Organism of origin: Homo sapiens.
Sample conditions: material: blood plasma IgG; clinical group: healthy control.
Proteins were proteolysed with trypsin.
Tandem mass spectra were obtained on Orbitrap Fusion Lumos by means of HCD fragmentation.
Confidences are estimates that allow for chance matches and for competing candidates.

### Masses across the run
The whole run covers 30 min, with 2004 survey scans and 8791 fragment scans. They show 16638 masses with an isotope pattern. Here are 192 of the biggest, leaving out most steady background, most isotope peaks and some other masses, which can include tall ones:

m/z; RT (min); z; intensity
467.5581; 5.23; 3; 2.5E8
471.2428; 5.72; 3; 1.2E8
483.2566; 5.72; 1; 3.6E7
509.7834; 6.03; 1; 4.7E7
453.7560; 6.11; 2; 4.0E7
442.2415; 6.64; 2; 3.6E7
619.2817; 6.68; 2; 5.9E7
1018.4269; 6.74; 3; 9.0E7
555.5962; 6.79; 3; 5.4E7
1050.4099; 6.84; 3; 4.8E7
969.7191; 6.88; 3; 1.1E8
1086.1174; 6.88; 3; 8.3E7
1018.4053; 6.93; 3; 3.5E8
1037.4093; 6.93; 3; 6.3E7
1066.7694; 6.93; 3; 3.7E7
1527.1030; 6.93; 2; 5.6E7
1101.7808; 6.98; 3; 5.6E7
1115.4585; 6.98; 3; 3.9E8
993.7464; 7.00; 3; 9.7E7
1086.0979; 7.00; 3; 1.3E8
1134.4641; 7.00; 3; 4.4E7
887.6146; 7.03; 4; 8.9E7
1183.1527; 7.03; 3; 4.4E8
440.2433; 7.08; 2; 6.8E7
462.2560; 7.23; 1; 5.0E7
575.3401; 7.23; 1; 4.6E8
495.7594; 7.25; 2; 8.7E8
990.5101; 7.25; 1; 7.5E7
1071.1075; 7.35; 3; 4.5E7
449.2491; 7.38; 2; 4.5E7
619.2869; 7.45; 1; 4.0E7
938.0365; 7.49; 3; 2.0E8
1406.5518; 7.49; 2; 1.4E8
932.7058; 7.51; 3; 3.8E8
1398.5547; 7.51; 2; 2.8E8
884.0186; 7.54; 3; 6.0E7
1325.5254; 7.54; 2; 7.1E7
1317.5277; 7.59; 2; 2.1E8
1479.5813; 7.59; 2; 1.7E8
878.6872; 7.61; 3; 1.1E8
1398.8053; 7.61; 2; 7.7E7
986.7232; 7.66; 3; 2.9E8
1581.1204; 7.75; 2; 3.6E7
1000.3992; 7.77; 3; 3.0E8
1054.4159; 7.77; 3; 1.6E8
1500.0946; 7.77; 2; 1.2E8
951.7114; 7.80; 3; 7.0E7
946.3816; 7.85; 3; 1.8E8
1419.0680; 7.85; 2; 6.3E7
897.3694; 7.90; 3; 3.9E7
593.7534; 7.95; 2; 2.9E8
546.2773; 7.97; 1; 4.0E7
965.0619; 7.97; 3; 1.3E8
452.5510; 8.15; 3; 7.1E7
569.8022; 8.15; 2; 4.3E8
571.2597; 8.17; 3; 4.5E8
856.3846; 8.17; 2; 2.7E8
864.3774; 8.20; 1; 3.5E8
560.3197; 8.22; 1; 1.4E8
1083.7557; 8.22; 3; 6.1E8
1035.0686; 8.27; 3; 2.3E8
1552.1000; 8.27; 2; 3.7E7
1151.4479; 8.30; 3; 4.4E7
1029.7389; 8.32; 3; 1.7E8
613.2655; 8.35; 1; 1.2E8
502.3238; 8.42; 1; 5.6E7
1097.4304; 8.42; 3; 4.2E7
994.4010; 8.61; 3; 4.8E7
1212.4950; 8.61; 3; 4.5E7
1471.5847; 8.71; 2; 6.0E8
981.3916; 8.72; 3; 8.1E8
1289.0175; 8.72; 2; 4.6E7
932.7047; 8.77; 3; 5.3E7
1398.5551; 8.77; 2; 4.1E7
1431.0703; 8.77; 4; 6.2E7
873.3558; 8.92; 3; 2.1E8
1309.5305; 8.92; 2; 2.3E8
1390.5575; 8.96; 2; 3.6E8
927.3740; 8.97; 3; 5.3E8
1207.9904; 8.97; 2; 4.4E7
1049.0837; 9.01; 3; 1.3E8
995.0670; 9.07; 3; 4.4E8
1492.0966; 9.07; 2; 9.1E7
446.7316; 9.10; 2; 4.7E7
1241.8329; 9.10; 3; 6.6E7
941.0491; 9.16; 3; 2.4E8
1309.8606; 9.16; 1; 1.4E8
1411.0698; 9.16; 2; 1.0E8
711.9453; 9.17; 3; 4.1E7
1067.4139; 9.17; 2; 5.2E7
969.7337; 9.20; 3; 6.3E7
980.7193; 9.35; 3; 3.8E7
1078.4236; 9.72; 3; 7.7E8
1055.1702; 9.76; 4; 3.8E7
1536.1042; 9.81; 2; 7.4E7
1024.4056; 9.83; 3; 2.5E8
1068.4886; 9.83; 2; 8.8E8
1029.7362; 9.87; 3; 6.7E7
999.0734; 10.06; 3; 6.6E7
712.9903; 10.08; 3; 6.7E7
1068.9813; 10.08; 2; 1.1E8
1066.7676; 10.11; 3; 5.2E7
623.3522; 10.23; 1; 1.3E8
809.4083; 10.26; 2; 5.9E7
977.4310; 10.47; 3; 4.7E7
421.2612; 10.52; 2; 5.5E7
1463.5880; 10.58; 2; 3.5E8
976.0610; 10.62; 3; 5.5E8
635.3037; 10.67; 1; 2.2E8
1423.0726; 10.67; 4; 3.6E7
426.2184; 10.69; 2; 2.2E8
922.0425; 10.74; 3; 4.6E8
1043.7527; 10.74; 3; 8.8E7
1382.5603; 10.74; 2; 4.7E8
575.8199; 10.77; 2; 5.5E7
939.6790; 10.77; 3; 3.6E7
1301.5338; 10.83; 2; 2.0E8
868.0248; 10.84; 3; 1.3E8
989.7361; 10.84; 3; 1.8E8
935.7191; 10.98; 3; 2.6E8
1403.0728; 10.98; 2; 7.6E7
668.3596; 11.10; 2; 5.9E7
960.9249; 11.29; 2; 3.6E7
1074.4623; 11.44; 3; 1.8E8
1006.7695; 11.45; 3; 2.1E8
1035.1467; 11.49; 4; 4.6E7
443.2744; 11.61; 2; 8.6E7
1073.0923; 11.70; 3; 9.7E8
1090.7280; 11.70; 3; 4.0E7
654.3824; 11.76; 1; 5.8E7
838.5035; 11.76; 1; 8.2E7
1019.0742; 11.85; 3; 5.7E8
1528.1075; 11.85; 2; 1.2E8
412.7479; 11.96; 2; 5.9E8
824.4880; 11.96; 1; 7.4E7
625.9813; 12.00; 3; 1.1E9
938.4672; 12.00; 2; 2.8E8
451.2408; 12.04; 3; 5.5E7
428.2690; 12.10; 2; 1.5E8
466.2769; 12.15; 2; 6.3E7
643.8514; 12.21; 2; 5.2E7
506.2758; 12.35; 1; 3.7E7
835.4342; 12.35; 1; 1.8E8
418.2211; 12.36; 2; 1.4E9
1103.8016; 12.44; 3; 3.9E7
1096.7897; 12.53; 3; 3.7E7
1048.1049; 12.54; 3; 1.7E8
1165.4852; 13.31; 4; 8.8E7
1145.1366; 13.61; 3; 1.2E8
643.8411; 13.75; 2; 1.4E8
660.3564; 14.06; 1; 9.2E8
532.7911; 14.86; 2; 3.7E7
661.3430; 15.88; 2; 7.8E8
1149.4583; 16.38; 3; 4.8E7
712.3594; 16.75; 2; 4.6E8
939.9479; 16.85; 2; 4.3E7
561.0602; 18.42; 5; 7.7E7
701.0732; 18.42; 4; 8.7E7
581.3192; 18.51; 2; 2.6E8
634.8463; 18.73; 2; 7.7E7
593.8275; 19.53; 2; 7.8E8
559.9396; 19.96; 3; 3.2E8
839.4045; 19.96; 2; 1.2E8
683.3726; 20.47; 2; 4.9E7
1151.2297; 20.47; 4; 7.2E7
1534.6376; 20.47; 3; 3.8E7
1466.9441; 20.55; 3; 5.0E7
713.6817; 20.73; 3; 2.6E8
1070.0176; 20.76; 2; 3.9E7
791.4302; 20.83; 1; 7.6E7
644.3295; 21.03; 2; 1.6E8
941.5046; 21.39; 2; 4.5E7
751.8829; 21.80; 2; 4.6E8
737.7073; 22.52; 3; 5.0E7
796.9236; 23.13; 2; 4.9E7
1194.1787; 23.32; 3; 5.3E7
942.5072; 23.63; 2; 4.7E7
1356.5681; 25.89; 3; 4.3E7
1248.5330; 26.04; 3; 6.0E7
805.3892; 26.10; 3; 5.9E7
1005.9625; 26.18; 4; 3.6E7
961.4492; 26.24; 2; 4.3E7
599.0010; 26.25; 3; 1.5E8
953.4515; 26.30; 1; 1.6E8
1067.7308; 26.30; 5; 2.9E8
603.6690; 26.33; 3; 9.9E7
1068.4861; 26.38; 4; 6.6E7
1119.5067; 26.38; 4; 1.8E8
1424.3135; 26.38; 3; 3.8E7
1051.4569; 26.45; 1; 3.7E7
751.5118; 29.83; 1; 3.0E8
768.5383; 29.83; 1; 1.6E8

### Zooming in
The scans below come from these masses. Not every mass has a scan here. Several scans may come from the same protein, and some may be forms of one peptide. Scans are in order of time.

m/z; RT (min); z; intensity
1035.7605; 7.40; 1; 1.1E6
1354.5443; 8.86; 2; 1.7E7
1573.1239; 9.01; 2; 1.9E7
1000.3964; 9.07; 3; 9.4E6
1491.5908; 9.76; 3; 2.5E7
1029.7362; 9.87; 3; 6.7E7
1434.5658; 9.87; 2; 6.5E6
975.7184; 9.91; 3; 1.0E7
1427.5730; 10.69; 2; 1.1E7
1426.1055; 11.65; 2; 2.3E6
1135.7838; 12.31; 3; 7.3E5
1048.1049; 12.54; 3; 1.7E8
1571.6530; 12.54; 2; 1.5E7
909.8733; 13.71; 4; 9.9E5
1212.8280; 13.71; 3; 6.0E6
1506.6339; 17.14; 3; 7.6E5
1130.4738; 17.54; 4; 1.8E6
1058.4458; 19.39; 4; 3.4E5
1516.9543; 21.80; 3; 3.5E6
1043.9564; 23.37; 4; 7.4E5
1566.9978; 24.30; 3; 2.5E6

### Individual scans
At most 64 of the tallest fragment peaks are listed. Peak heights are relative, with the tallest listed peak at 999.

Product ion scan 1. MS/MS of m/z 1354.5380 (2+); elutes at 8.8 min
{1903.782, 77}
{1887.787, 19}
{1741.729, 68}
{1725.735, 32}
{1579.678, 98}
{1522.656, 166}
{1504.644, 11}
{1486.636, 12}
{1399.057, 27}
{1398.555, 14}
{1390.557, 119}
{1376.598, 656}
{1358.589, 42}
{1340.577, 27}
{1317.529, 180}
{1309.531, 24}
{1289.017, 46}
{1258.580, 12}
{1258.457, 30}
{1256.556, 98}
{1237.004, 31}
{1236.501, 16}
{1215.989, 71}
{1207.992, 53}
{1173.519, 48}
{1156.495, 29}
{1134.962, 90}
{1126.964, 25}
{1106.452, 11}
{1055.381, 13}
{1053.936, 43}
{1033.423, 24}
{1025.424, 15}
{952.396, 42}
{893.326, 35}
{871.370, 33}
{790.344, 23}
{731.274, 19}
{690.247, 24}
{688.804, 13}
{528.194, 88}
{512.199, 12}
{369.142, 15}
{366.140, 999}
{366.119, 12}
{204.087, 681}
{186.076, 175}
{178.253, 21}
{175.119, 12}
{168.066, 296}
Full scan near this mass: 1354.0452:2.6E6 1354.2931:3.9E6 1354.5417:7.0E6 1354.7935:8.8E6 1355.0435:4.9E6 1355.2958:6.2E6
What each peak is: none made
Top candidate: unknown

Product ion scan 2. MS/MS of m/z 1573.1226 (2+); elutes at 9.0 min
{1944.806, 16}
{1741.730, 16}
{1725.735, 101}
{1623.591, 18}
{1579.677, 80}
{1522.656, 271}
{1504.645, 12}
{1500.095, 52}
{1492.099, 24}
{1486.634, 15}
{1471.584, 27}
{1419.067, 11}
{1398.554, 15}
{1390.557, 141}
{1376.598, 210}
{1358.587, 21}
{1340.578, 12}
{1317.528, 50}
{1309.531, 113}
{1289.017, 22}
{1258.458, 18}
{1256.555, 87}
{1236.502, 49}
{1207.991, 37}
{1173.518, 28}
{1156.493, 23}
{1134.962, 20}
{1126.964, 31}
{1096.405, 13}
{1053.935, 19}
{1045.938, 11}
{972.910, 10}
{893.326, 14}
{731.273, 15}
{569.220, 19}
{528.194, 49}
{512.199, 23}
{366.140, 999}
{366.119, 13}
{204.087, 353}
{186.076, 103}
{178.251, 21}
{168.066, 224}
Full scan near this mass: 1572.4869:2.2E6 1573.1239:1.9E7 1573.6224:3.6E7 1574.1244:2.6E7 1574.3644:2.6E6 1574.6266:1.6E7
What each peak is: none made
Top candidate: no confident match

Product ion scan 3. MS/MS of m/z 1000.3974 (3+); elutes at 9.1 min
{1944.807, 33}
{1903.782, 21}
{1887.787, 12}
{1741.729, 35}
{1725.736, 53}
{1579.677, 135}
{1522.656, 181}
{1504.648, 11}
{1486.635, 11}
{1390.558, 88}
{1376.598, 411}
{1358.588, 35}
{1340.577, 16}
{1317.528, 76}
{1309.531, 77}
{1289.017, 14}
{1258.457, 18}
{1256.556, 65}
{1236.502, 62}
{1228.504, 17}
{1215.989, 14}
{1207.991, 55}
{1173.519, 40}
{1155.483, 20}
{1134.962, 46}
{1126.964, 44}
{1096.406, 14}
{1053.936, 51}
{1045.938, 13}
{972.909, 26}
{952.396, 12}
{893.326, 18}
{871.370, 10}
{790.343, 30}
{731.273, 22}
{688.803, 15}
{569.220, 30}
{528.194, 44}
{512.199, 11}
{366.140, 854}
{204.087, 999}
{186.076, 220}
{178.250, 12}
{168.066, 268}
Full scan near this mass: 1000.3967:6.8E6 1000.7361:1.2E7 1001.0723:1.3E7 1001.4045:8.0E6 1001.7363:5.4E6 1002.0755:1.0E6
What each peak is: none made
Top candidate: none found

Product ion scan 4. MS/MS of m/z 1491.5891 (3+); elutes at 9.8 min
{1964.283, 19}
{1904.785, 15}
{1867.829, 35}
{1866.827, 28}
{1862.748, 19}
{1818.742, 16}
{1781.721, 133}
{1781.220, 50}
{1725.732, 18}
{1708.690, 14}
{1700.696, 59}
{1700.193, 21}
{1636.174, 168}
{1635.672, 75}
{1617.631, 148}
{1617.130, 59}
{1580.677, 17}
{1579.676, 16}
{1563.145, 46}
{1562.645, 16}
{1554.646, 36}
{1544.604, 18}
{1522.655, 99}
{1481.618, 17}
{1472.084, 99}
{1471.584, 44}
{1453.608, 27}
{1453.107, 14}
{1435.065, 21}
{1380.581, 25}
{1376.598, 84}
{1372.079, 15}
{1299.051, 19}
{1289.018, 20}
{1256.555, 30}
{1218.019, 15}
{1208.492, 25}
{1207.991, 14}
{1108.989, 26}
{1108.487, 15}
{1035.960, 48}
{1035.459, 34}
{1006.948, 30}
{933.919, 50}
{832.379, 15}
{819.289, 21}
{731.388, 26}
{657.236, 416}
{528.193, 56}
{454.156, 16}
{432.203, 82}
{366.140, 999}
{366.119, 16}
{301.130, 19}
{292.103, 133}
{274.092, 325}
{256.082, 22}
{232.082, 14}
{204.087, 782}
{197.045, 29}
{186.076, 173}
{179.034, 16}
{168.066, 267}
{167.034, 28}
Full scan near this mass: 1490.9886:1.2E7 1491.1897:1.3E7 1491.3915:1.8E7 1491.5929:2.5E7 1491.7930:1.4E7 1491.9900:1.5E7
What each peak is:
168.066,oxonium HexNAc-2H2O
186.076,oxonium HexNAc-H2O
204.087,oxonium HexNAc
301.130,b2
366.140,oxonium HexHexNAc
432.203,y3
528.193,oxonium Hex2HexNAc
731.388,y6
832.379,Y0 2+
933.919,Y1 2+
1006.948,Y1+Fuc 2+
1035.459,Y2 2+
1035.960,Y2 2+ 13C
1108.487,Y2+Fuc 2+
1108.989,Y2+Fuc 2+ 13C
1866.827,Y1
1867.829,Y1 13C
Top candidate: HYTNSSQDVTVPC(cam)R plus an N-glycan near 2807 Da; its composition is open, taking the precursor as the M+2 isotope peak
Estimated confidence: 0.90

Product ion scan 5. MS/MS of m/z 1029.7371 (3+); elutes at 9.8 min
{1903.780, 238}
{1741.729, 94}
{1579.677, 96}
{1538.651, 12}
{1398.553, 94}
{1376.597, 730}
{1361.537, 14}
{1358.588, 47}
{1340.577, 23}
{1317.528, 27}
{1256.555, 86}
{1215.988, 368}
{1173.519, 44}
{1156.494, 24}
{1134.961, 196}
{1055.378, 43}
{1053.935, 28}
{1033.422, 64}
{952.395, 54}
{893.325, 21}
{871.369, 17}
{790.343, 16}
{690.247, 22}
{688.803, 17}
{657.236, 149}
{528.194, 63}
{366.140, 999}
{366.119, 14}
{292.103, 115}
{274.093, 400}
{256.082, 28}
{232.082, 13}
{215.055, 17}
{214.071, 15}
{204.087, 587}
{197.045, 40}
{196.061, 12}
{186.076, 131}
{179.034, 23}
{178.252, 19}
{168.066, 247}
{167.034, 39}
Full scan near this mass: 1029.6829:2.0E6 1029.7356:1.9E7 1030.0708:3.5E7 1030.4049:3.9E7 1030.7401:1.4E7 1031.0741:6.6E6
What each peak is: none made
Top candidate: not identified

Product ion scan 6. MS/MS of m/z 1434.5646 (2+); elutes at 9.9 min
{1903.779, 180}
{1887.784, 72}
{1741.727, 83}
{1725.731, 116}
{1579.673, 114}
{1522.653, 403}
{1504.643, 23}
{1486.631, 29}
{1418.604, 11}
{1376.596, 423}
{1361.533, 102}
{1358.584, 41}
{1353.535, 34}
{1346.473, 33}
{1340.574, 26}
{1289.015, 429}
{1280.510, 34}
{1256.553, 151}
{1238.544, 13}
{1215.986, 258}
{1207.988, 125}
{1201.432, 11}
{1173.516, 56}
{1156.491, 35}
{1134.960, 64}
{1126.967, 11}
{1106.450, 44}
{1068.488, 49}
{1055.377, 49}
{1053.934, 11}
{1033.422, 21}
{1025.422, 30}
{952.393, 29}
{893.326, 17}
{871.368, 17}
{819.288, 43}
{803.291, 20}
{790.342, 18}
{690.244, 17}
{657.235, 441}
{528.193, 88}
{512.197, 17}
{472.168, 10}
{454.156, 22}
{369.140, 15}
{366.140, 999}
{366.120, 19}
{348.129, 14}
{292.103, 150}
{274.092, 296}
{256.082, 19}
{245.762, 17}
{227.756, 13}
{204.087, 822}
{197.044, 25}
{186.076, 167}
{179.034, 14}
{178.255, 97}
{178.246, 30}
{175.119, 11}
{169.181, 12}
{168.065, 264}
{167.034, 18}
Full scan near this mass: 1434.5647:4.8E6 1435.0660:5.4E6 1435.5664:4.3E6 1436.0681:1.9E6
What each peak is: none made
Top candidate: no confident match

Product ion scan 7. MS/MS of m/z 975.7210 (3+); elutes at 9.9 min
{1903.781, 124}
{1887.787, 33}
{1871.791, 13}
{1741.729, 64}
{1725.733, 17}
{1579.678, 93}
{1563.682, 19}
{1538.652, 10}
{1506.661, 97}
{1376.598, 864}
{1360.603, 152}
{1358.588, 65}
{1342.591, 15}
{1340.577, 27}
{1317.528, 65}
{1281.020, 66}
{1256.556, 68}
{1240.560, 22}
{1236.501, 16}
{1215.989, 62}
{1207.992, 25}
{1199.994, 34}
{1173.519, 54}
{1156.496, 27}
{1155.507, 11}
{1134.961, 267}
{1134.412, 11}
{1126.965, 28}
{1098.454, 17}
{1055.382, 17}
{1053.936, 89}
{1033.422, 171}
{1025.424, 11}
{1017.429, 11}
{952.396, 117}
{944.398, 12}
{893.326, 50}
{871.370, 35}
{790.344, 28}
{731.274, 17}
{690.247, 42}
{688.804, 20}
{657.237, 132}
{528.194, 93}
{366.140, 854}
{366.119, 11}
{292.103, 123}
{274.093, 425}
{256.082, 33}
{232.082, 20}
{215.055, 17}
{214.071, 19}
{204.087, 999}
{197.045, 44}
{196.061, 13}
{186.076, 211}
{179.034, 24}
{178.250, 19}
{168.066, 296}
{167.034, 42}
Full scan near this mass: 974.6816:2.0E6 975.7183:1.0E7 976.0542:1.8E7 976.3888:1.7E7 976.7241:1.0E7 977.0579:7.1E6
What each peak is: none made
Top candidate: unknown

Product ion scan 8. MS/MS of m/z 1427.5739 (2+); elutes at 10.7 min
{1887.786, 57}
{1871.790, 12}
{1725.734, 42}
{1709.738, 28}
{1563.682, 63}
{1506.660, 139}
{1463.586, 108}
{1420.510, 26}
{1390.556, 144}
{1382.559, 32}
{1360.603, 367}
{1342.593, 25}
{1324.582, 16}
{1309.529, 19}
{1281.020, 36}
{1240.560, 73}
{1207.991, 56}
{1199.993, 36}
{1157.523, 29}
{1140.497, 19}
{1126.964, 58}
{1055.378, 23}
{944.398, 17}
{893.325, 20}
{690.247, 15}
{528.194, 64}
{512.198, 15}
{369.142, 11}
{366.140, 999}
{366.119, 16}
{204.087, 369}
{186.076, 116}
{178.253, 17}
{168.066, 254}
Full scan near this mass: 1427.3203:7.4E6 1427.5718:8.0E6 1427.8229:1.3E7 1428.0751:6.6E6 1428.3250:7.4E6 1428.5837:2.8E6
What each peak is: none made
Top candidate: no reliable match

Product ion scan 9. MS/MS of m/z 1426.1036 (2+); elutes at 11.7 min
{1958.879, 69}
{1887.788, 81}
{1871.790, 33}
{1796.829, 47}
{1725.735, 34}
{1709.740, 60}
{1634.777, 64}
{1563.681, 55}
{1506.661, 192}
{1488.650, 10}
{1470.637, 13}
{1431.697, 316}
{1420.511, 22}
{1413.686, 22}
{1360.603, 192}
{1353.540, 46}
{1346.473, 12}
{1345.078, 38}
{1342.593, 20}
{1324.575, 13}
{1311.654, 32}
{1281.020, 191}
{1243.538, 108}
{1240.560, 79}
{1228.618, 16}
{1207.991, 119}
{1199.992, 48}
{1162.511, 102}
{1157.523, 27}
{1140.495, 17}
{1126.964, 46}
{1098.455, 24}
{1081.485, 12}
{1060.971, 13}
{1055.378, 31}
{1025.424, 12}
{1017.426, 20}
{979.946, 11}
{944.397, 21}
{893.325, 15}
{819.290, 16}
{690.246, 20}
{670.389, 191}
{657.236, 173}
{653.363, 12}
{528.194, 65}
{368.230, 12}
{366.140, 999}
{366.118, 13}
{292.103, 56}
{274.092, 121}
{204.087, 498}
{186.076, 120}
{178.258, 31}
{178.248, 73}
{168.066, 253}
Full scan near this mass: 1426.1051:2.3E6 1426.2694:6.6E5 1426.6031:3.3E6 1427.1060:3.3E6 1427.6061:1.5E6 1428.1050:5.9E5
What each peak is: none made
Top candidate: no confident match

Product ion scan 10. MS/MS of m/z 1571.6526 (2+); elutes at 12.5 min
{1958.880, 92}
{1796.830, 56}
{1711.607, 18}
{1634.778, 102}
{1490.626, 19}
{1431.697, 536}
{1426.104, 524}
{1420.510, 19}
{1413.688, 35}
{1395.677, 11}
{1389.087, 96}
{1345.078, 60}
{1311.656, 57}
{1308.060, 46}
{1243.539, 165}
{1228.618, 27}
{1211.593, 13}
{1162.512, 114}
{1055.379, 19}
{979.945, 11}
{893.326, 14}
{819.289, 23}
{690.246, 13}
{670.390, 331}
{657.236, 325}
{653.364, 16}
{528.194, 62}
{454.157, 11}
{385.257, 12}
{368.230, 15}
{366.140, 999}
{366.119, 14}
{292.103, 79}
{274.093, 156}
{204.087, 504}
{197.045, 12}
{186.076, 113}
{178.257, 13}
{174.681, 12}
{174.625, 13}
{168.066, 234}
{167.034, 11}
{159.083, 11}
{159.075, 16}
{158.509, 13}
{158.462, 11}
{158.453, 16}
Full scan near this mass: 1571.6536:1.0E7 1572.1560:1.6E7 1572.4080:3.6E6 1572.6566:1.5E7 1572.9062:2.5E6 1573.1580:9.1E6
What each peak is:
168.066,oxonium HexNAc-2H2O
186.076,oxonium HexNAc-H2O
204.087,oxonium HexNAc
274.093,oxonium NeuAc-H2O
292.103,oxonium NeuAc
366.140,oxonium HexHexNAc
368.230,y3-NH3
385.257,y3
528.194,oxonium Hex2HexNAc
653.364,y6-NH3
657.236,oxonium HexHexNAcNeuAc
670.390,y6
979.945,Y4 2+
1228.618,Y0
1431.697,Y1
1634.778,Y2
1796.830,Y3
1958.880,Y4
Top candidate: EN(HexNAc4Hex5NeuAc1)ISDPTSPLR
Estimated confidence: 0.90

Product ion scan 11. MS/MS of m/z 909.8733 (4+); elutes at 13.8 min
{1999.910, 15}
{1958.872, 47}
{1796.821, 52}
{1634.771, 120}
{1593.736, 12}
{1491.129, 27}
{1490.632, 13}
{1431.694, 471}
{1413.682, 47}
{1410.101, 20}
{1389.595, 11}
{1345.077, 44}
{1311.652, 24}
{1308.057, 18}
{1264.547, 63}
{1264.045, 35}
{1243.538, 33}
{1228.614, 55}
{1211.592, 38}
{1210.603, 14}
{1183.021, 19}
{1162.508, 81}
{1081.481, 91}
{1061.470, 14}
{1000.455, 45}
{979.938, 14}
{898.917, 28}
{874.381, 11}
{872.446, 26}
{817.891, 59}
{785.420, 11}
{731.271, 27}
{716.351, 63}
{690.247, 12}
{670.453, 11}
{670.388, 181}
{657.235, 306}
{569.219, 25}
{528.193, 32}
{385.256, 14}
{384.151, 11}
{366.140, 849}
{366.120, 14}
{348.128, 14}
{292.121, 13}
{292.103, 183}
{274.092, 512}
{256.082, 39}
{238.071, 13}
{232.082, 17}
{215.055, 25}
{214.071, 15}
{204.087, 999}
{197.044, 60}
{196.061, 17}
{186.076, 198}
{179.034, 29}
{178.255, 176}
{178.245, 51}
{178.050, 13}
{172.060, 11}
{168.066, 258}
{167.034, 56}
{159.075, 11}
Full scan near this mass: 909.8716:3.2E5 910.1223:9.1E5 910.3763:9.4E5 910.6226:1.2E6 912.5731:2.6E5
What each peak is:
168.066,oxonium HexNAc-2H2O
186.076,oxonium HexNAc-H2O
204.087,oxonium HexNAc
274.092,oxonium NeuAc-H2O
292.103,oxonium NeuAc
366.140,oxonium HexHexNAc
385.256,y3
528.193,oxonium Hex2HexNAc
657.235,oxonium HexHexNAcNeuAc
670.388,y6
716.351,Y1 2+
785.420,y7
817.891,Y2 2+
872.446,y8
898.917,Y3 2+
979.938,Y4 2+
1228.614,Y0
1431.694,Y1
1634.771,Y2
1796.821,Y3
1958.872,Y4
Top candidate: EN(HexNAc5Hex5NeuAc2)ISDPTSPLR
Estimated confidence: 0.90

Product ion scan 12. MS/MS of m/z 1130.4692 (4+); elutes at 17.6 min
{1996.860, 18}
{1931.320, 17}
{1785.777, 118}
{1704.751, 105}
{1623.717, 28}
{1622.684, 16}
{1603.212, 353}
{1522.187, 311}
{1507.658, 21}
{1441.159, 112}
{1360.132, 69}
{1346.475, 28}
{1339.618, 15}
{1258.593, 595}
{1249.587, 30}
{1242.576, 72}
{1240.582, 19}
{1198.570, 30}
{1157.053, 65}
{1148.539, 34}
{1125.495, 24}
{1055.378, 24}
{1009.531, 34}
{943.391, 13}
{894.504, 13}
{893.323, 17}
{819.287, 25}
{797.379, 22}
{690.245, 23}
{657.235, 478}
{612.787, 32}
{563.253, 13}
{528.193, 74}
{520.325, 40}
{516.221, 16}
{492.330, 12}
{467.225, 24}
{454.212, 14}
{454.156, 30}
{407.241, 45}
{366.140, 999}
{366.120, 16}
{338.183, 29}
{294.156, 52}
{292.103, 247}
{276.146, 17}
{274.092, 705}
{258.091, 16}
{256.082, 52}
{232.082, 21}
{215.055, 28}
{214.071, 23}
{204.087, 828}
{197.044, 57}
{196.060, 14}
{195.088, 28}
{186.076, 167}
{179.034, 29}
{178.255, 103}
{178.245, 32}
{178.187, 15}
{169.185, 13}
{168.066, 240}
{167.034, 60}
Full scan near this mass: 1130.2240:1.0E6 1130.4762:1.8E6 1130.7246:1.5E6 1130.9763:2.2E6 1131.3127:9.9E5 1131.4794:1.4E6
What each peak is:
168.066,oxonium HexNAc-2H2O
186.076,oxonium HexNAc-H2O
195.088,b2
204.087,oxonium HexNAc
274.092,oxonium NeuAc-H2O
276.146,b3-H2O
292.103,oxonium NeuAc
294.156,b3
338.183,y2
366.140,oxonium HexHexNAc
407.241,b4
467.225,y3
492.330,a5
520.325,b5
528.193,oxonium Hex2HexNAc
657.235,oxonium HexHexNAcNeuAc
797.379,y7
894.504,b9
1009.531,b10
1157.053,Y0 2+
1258.593,Y1 2+
1360.132,Y2 2+
1441.159,Y3 2+
1522.187,Y4 2+
1603.212,Y5 2+
Top candidate: HGVIISSTVDTYEN(HexNAc4Hex5NeuAc2)GSSVEYR via the M+1 peak
Estimated confidence: 0.90

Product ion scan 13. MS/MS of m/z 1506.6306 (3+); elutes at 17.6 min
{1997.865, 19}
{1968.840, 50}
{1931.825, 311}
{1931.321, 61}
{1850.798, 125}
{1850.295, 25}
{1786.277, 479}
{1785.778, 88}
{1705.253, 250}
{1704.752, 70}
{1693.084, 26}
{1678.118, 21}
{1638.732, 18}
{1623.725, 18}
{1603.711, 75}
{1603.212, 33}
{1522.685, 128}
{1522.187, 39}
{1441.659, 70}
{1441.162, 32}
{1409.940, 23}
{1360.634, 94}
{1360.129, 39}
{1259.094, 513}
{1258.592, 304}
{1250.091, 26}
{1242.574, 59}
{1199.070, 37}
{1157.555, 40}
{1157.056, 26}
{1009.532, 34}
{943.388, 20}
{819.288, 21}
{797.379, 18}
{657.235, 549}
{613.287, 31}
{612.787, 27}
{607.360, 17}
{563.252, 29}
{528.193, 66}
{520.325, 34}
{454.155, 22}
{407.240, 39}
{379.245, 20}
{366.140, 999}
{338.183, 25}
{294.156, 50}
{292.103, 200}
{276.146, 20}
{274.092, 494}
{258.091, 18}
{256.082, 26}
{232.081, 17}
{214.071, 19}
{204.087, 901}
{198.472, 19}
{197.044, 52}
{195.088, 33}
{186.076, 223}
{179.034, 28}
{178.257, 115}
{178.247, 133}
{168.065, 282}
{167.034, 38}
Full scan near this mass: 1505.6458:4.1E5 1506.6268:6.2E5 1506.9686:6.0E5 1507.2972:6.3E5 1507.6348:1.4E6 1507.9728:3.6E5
What each peak is:
168.065,oxonium HexNAc-2H2O
186.076,oxonium HexNAc-H2O
195.088,b2
204.087,oxonium HexNAc
274.092,oxonium NeuAc-H2O
276.146,b3-H2O
292.103,oxonium NeuAc
294.156,b3
338.183,y2
366.140,oxonium HexHexNAc
379.245,a4
407.240,b4
520.325,b5
528.193,oxonium Hex2HexNAc
607.360,b6
657.235,oxonium HexHexNAcNeuAc
797.379,y7
1009.532,b10
1157.056,Y0 2+
1157.555,Y0 2+ 13C
1258.592,Y1 2+
1259.094,Y1 2+ 13C
1360.129,Y2 2+
1360.634,Y2 2+ 13C
1441.162,Y3 2+
1441.659,Y3 2+ 13C
1522.187,Y4 2+
1522.685,Y4 2+ 13C
1603.212,Y5 2+
1603.711,Y5 2+ 13C
Top candidate: HGVIISSTVDTYEN(HexNAc4Hex5NeuAc2)GSSVEYR
Estimated confidence: 0.90

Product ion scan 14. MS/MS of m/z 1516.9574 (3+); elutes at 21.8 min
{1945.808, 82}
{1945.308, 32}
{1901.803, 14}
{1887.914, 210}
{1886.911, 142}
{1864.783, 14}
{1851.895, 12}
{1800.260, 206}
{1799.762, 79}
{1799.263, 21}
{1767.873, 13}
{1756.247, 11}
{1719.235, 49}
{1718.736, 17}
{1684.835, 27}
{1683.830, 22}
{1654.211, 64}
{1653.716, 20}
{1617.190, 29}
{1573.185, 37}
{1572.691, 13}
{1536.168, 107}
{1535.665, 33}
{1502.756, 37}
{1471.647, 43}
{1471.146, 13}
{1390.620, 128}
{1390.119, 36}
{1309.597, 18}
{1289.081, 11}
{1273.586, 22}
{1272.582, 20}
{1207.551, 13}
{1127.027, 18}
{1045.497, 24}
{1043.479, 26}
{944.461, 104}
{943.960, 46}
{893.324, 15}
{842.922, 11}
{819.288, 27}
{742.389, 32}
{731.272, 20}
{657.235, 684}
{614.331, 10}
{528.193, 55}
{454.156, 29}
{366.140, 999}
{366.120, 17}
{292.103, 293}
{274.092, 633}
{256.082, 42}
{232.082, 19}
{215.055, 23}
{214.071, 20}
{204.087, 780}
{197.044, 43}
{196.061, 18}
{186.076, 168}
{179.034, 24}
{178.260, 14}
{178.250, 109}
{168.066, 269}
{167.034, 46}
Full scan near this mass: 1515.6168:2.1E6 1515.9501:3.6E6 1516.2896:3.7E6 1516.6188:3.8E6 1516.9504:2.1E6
What each peak is:
168.066,oxonium HexNAc-2H2O
186.076,oxonium HexNAc-H2O
204.087,oxonium HexNAc
366.140,oxonium HexHexNAc
528.193,oxonium Hex2HexNAc
614.331,y4
742.389,y5
943.960,Y1 2+
1043.479,y8
1045.497,Y2 2+
1207.551,Y4 2+
1272.582,y10
1273.586,y10 13C
1683.830,Y0
1684.835,Y0 13C
1886.911,Y1
1887.914,Y1 13C
Top candidate: LANLTQGEDQYYLR carrying about 2864 Da of N-glycan of unsettled composition, taking the precursor as the M+1 isotope peak
Estimated confidence: 0.90

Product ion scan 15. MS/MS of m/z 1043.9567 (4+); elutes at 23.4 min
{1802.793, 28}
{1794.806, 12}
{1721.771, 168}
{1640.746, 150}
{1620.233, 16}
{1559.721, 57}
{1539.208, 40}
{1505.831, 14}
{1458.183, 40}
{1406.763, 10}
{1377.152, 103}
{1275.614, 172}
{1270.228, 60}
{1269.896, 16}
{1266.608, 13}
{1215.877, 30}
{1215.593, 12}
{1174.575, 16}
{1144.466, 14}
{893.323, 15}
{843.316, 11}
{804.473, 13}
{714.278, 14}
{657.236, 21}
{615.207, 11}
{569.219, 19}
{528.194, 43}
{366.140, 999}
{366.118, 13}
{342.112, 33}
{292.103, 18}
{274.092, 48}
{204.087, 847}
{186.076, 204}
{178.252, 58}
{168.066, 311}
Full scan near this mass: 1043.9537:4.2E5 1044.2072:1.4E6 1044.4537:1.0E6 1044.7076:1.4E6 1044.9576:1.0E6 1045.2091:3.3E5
What each peak is:
168.066,oxonium HexNAc-2H2O
186.076,oxonium HexNAc-H2O
204.087,oxonium HexNAc
342.112,y2
366.140,oxonium HexHexNAc
528.194,oxonium Hex2HexNAc
615.207,y5
714.278,y6
804.473,b8
843.316,y7
1144.466,y10
1275.614,Y1 2+
1377.152,Y2 2+
1458.183,Y3 2+
1539.208,Y4 2+
1620.233,Y5 2+
Top candidate: LAGKPTHVNVSVVMAEVDGTC(cam)Y carrying about 1826 Da of N-glycan of unsettled composition
Estimated confidence: 0.90

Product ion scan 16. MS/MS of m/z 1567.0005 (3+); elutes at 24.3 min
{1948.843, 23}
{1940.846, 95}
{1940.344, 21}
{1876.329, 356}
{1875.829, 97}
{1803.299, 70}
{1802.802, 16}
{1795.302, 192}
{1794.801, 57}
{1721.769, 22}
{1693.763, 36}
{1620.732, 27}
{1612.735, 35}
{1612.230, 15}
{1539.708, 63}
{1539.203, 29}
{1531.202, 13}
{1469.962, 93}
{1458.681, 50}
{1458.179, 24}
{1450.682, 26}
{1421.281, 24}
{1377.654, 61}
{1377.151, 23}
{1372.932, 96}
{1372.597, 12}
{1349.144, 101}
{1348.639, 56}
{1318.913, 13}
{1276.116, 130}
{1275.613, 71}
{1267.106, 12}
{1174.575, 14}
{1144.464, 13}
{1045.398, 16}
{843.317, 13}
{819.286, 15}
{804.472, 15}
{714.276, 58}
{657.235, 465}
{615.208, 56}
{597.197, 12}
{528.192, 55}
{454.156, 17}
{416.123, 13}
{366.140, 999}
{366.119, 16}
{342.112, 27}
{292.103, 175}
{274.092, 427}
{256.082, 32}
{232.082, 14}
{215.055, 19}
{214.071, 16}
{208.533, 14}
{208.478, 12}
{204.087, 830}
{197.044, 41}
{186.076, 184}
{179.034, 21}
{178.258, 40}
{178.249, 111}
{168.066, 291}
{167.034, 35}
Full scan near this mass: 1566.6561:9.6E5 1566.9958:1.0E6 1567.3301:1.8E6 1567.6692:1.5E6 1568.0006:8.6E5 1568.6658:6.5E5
What each peak is:
168.066,oxonium HexNAc-2H2O
186.076,oxonium HexNAc-H2O
204.087,oxonium HexNAc
274.092,oxonium NeuAc-H2O
292.103,oxonium NeuAc
342.112,y2
366.140,oxonium HexHexNAc
528.192,oxonium Hex2HexNAc
597.197,y5-H2O
615.208,y5
657.235,oxonium HexHexNAcNeuAc
714.276,y6
804.472,b8
843.317,y7
1045.398,y9
1144.464,y10
1275.613,Y1 2+
1276.116,Y1 2+ 13C
1348.639,Y1+Fuc 2+
1349.144,Y1+Fuc 2+ 13C
1377.151,Y2 2+
1377.654,Y2 2+ 13C
1458.179,Y3 2+
1458.681,Y3 2+ 13C
1539.203,Y4 2+
1539.708,Y4 2+ 13C
Top candidate: LAGKPTHVN(HexNAc4Hex5Fuc1NeuAc2)VSVVMAEVDGTC(cam)Y via the M+1 peak
Estimated confidence: 0.90

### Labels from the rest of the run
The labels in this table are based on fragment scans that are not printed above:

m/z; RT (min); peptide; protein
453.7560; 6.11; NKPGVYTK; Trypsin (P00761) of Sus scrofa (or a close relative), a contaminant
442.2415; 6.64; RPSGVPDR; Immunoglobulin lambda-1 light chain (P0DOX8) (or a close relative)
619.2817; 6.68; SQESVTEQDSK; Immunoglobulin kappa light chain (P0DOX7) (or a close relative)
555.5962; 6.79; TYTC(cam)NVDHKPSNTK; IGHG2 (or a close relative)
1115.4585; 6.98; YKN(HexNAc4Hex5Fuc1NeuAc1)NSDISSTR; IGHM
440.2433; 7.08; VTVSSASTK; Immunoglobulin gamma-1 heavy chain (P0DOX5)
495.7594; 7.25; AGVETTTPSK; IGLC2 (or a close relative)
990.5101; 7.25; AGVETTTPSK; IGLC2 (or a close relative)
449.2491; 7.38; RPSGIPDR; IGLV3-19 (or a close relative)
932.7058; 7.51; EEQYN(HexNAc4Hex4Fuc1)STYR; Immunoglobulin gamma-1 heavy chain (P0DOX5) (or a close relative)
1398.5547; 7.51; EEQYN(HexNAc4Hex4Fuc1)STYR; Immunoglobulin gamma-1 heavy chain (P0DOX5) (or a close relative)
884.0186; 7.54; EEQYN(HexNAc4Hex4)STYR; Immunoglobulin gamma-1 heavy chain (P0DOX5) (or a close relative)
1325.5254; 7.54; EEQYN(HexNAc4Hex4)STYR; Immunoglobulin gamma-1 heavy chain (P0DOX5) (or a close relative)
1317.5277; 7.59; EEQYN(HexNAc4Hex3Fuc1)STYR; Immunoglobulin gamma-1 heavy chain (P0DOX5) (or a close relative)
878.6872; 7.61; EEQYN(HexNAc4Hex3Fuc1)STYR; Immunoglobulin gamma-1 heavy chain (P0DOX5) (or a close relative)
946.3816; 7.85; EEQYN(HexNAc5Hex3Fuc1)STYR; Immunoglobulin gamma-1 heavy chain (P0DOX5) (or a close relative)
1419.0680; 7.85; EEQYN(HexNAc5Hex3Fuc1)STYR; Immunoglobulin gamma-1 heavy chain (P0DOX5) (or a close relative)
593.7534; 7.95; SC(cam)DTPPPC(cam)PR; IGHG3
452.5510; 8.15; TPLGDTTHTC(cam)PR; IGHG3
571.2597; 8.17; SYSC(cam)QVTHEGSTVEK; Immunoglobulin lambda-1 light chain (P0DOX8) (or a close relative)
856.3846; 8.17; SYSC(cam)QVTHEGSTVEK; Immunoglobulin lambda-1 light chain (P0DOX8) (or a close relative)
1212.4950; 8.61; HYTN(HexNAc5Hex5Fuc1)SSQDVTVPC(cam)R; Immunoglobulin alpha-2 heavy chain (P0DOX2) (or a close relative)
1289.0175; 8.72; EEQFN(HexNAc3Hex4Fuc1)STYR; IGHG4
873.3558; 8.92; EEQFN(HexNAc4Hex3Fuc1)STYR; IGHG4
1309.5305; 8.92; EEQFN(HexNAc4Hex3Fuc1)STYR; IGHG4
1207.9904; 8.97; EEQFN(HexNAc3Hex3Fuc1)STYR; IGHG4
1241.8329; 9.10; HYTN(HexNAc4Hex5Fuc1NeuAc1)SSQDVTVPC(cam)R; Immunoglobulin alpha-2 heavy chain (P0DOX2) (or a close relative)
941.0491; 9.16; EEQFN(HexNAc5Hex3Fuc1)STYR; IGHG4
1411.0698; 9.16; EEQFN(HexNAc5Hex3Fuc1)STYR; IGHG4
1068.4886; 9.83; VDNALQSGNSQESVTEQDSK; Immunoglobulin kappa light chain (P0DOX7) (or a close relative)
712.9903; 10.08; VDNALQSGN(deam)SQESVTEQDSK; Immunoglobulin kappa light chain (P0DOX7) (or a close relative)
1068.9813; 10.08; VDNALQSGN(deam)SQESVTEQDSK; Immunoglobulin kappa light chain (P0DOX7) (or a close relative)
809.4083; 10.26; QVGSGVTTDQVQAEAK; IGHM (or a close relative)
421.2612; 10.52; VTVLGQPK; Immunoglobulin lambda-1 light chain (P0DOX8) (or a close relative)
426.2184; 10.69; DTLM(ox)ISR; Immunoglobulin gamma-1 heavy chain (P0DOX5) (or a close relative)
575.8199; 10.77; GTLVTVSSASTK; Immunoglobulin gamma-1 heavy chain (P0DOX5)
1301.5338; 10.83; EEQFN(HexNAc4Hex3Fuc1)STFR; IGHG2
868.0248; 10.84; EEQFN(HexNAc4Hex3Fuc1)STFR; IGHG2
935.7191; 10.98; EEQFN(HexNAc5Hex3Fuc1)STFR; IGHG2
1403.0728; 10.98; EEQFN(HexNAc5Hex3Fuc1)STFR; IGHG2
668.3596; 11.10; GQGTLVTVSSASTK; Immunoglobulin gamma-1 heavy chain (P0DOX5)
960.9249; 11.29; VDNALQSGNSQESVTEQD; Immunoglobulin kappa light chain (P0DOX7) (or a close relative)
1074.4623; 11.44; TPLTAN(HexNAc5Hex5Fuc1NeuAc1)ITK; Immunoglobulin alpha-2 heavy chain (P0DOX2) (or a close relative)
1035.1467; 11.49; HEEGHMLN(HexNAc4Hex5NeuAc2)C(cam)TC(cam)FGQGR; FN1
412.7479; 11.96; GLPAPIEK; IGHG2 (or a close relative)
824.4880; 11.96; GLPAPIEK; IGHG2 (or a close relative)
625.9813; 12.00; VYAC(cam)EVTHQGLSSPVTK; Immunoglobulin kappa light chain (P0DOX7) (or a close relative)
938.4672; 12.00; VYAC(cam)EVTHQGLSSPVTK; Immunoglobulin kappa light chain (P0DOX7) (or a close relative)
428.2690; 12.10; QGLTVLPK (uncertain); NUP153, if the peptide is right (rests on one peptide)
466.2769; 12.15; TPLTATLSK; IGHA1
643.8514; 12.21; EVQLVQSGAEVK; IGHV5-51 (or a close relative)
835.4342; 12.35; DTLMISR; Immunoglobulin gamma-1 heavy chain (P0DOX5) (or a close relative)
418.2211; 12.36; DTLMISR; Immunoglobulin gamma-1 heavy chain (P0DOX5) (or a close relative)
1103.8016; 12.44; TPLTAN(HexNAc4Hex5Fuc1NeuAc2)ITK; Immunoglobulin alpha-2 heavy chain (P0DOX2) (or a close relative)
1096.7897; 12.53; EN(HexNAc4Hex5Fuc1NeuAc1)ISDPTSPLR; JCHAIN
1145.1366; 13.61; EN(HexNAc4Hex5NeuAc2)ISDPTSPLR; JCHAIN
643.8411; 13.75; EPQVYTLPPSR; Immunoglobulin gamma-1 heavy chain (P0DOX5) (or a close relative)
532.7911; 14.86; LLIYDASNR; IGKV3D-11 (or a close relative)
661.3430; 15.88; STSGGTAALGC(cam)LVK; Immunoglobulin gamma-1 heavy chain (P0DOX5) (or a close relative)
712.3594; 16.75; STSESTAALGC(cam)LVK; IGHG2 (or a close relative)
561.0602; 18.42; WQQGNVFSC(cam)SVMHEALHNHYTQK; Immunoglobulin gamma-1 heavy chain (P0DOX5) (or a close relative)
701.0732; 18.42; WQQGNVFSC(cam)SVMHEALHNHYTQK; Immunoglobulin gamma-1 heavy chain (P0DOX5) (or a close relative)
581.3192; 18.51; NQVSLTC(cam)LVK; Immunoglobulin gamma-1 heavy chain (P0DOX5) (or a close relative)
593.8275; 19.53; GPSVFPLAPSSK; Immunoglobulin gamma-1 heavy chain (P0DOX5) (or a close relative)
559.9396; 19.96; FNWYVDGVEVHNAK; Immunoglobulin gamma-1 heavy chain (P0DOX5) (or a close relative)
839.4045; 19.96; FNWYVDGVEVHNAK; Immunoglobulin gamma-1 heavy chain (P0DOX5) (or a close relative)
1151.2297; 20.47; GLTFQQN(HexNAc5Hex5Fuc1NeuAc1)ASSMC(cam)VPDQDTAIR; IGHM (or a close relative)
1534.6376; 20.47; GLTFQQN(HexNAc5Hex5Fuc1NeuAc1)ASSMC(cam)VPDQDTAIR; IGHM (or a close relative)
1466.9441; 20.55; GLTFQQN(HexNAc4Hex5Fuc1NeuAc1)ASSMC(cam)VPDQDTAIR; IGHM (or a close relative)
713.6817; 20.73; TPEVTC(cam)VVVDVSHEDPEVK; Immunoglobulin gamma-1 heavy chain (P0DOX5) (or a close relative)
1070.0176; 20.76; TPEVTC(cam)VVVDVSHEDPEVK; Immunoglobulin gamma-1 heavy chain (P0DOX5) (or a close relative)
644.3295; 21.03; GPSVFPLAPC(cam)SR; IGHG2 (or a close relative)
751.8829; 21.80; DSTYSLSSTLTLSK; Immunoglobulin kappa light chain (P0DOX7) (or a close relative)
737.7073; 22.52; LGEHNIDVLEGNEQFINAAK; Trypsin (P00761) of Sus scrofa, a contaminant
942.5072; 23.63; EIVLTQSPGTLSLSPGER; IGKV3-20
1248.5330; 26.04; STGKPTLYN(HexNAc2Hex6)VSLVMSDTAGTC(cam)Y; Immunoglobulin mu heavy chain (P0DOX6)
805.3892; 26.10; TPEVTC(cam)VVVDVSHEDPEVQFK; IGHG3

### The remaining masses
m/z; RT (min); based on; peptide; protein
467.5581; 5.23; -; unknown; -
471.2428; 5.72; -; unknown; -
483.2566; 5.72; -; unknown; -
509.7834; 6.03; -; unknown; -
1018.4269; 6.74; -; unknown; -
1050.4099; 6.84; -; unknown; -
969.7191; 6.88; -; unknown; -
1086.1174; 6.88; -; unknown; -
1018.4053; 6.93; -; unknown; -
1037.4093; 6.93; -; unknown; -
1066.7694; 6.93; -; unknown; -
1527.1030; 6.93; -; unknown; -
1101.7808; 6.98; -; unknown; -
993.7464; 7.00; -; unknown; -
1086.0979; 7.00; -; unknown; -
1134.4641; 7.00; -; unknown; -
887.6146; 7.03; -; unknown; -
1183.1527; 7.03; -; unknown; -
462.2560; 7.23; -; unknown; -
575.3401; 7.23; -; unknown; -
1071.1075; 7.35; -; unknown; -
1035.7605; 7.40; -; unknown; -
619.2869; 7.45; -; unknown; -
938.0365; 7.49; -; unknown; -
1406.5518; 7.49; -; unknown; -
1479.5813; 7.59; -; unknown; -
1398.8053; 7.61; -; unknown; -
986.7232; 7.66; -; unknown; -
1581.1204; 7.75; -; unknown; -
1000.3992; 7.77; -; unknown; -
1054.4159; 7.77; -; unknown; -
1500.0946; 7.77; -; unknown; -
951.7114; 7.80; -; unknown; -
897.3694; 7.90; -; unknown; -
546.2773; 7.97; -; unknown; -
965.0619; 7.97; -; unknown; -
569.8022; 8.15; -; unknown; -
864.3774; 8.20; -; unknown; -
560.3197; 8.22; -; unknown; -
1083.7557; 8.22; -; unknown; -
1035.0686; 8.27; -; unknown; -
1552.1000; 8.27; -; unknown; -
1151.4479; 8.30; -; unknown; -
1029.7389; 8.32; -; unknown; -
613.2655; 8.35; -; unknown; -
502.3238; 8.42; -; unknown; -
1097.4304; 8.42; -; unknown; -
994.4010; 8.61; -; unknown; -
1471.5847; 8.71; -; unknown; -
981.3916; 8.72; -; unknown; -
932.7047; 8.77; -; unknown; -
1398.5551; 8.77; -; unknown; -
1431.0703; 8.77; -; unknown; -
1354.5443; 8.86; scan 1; unknown; -
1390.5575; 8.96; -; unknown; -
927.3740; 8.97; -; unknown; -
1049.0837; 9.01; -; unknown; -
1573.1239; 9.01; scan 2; unknown; -
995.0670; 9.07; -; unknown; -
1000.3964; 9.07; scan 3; unknown; -
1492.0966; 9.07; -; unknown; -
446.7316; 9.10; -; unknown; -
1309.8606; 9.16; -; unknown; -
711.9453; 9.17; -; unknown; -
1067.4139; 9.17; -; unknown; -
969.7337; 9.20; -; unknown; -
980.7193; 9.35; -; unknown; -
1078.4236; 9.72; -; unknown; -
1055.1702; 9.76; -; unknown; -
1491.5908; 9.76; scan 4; HYTNSSQDVTVPC(cam)R plus an N-glycan near 2807 Da; its composition is open, taking the precursor as the M+2 isotope peak; Immunoglobulin alpha-2 heavy chain (P0DOX2) (or a close relative)
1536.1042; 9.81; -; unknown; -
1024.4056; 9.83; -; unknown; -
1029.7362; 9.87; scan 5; unknown; -
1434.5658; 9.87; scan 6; unknown; -
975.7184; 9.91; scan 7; unknown; -
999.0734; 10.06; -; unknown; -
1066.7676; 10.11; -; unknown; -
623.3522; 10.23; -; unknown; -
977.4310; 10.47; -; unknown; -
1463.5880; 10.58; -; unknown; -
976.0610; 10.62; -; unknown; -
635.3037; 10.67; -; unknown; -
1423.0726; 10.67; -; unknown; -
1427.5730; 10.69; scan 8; unknown; -
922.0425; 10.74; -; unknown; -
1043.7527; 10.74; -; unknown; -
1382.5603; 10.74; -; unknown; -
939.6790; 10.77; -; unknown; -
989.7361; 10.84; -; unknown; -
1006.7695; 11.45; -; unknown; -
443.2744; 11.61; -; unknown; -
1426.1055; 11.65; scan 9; unknown; -
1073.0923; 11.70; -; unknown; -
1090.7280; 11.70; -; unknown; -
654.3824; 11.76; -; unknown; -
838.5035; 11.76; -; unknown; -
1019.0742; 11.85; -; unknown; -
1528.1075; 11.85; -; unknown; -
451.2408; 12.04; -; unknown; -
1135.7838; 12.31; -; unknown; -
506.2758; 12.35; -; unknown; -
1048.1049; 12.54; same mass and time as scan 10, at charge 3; EN(HexNAc4Hex5NeuAc1)ISDPTSPLR; JCHAIN
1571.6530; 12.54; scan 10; EN(HexNAc4Hex5NeuAc1)ISDPTSPLR; JCHAIN
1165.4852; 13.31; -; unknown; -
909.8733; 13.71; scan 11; EN(HexNAc5Hex5NeuAc2)ISDPTSPLR; JCHAIN
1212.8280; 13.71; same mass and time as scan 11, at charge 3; EN(HexNAc5Hex5NeuAc2)ISDPTSPLR; JCHAIN
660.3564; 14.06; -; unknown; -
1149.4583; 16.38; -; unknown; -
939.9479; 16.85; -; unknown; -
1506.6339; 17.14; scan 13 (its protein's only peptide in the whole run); HGVIISSTVDTYEN(HexNAc4Hex5NeuAc2)GSSVEYR; F13B (rests on one peptide)
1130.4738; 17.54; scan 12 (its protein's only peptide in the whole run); HGVIISSTVDTYEN(HexNAc4Hex5NeuAc2)GSSVEYR via the M+1 peak; F13B (rests on one peptide)
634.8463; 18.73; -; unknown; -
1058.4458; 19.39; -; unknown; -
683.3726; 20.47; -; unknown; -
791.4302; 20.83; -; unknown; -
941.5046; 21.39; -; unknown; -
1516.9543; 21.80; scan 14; LANLTQGEDQYYLR with an N-glycan of about 2864 Da, composition not settled, taking the precursor as the M+1 isotope peak; CLU
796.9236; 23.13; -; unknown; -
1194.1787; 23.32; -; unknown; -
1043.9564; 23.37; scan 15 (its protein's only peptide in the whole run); LAGKPTHVNVSVVMAEVDGTC(cam)Y carrying about 1826 Da of N-glycan of unsettled composition; IGHA1 (rests on one peptide)
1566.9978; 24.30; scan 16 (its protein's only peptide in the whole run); LAGKPTHVN(HexNAc4Hex5Fuc1NeuAc2)VSVVMAEVDGTC(cam)Y via the M+1 peak; IGHA1 (rests on one peptide)
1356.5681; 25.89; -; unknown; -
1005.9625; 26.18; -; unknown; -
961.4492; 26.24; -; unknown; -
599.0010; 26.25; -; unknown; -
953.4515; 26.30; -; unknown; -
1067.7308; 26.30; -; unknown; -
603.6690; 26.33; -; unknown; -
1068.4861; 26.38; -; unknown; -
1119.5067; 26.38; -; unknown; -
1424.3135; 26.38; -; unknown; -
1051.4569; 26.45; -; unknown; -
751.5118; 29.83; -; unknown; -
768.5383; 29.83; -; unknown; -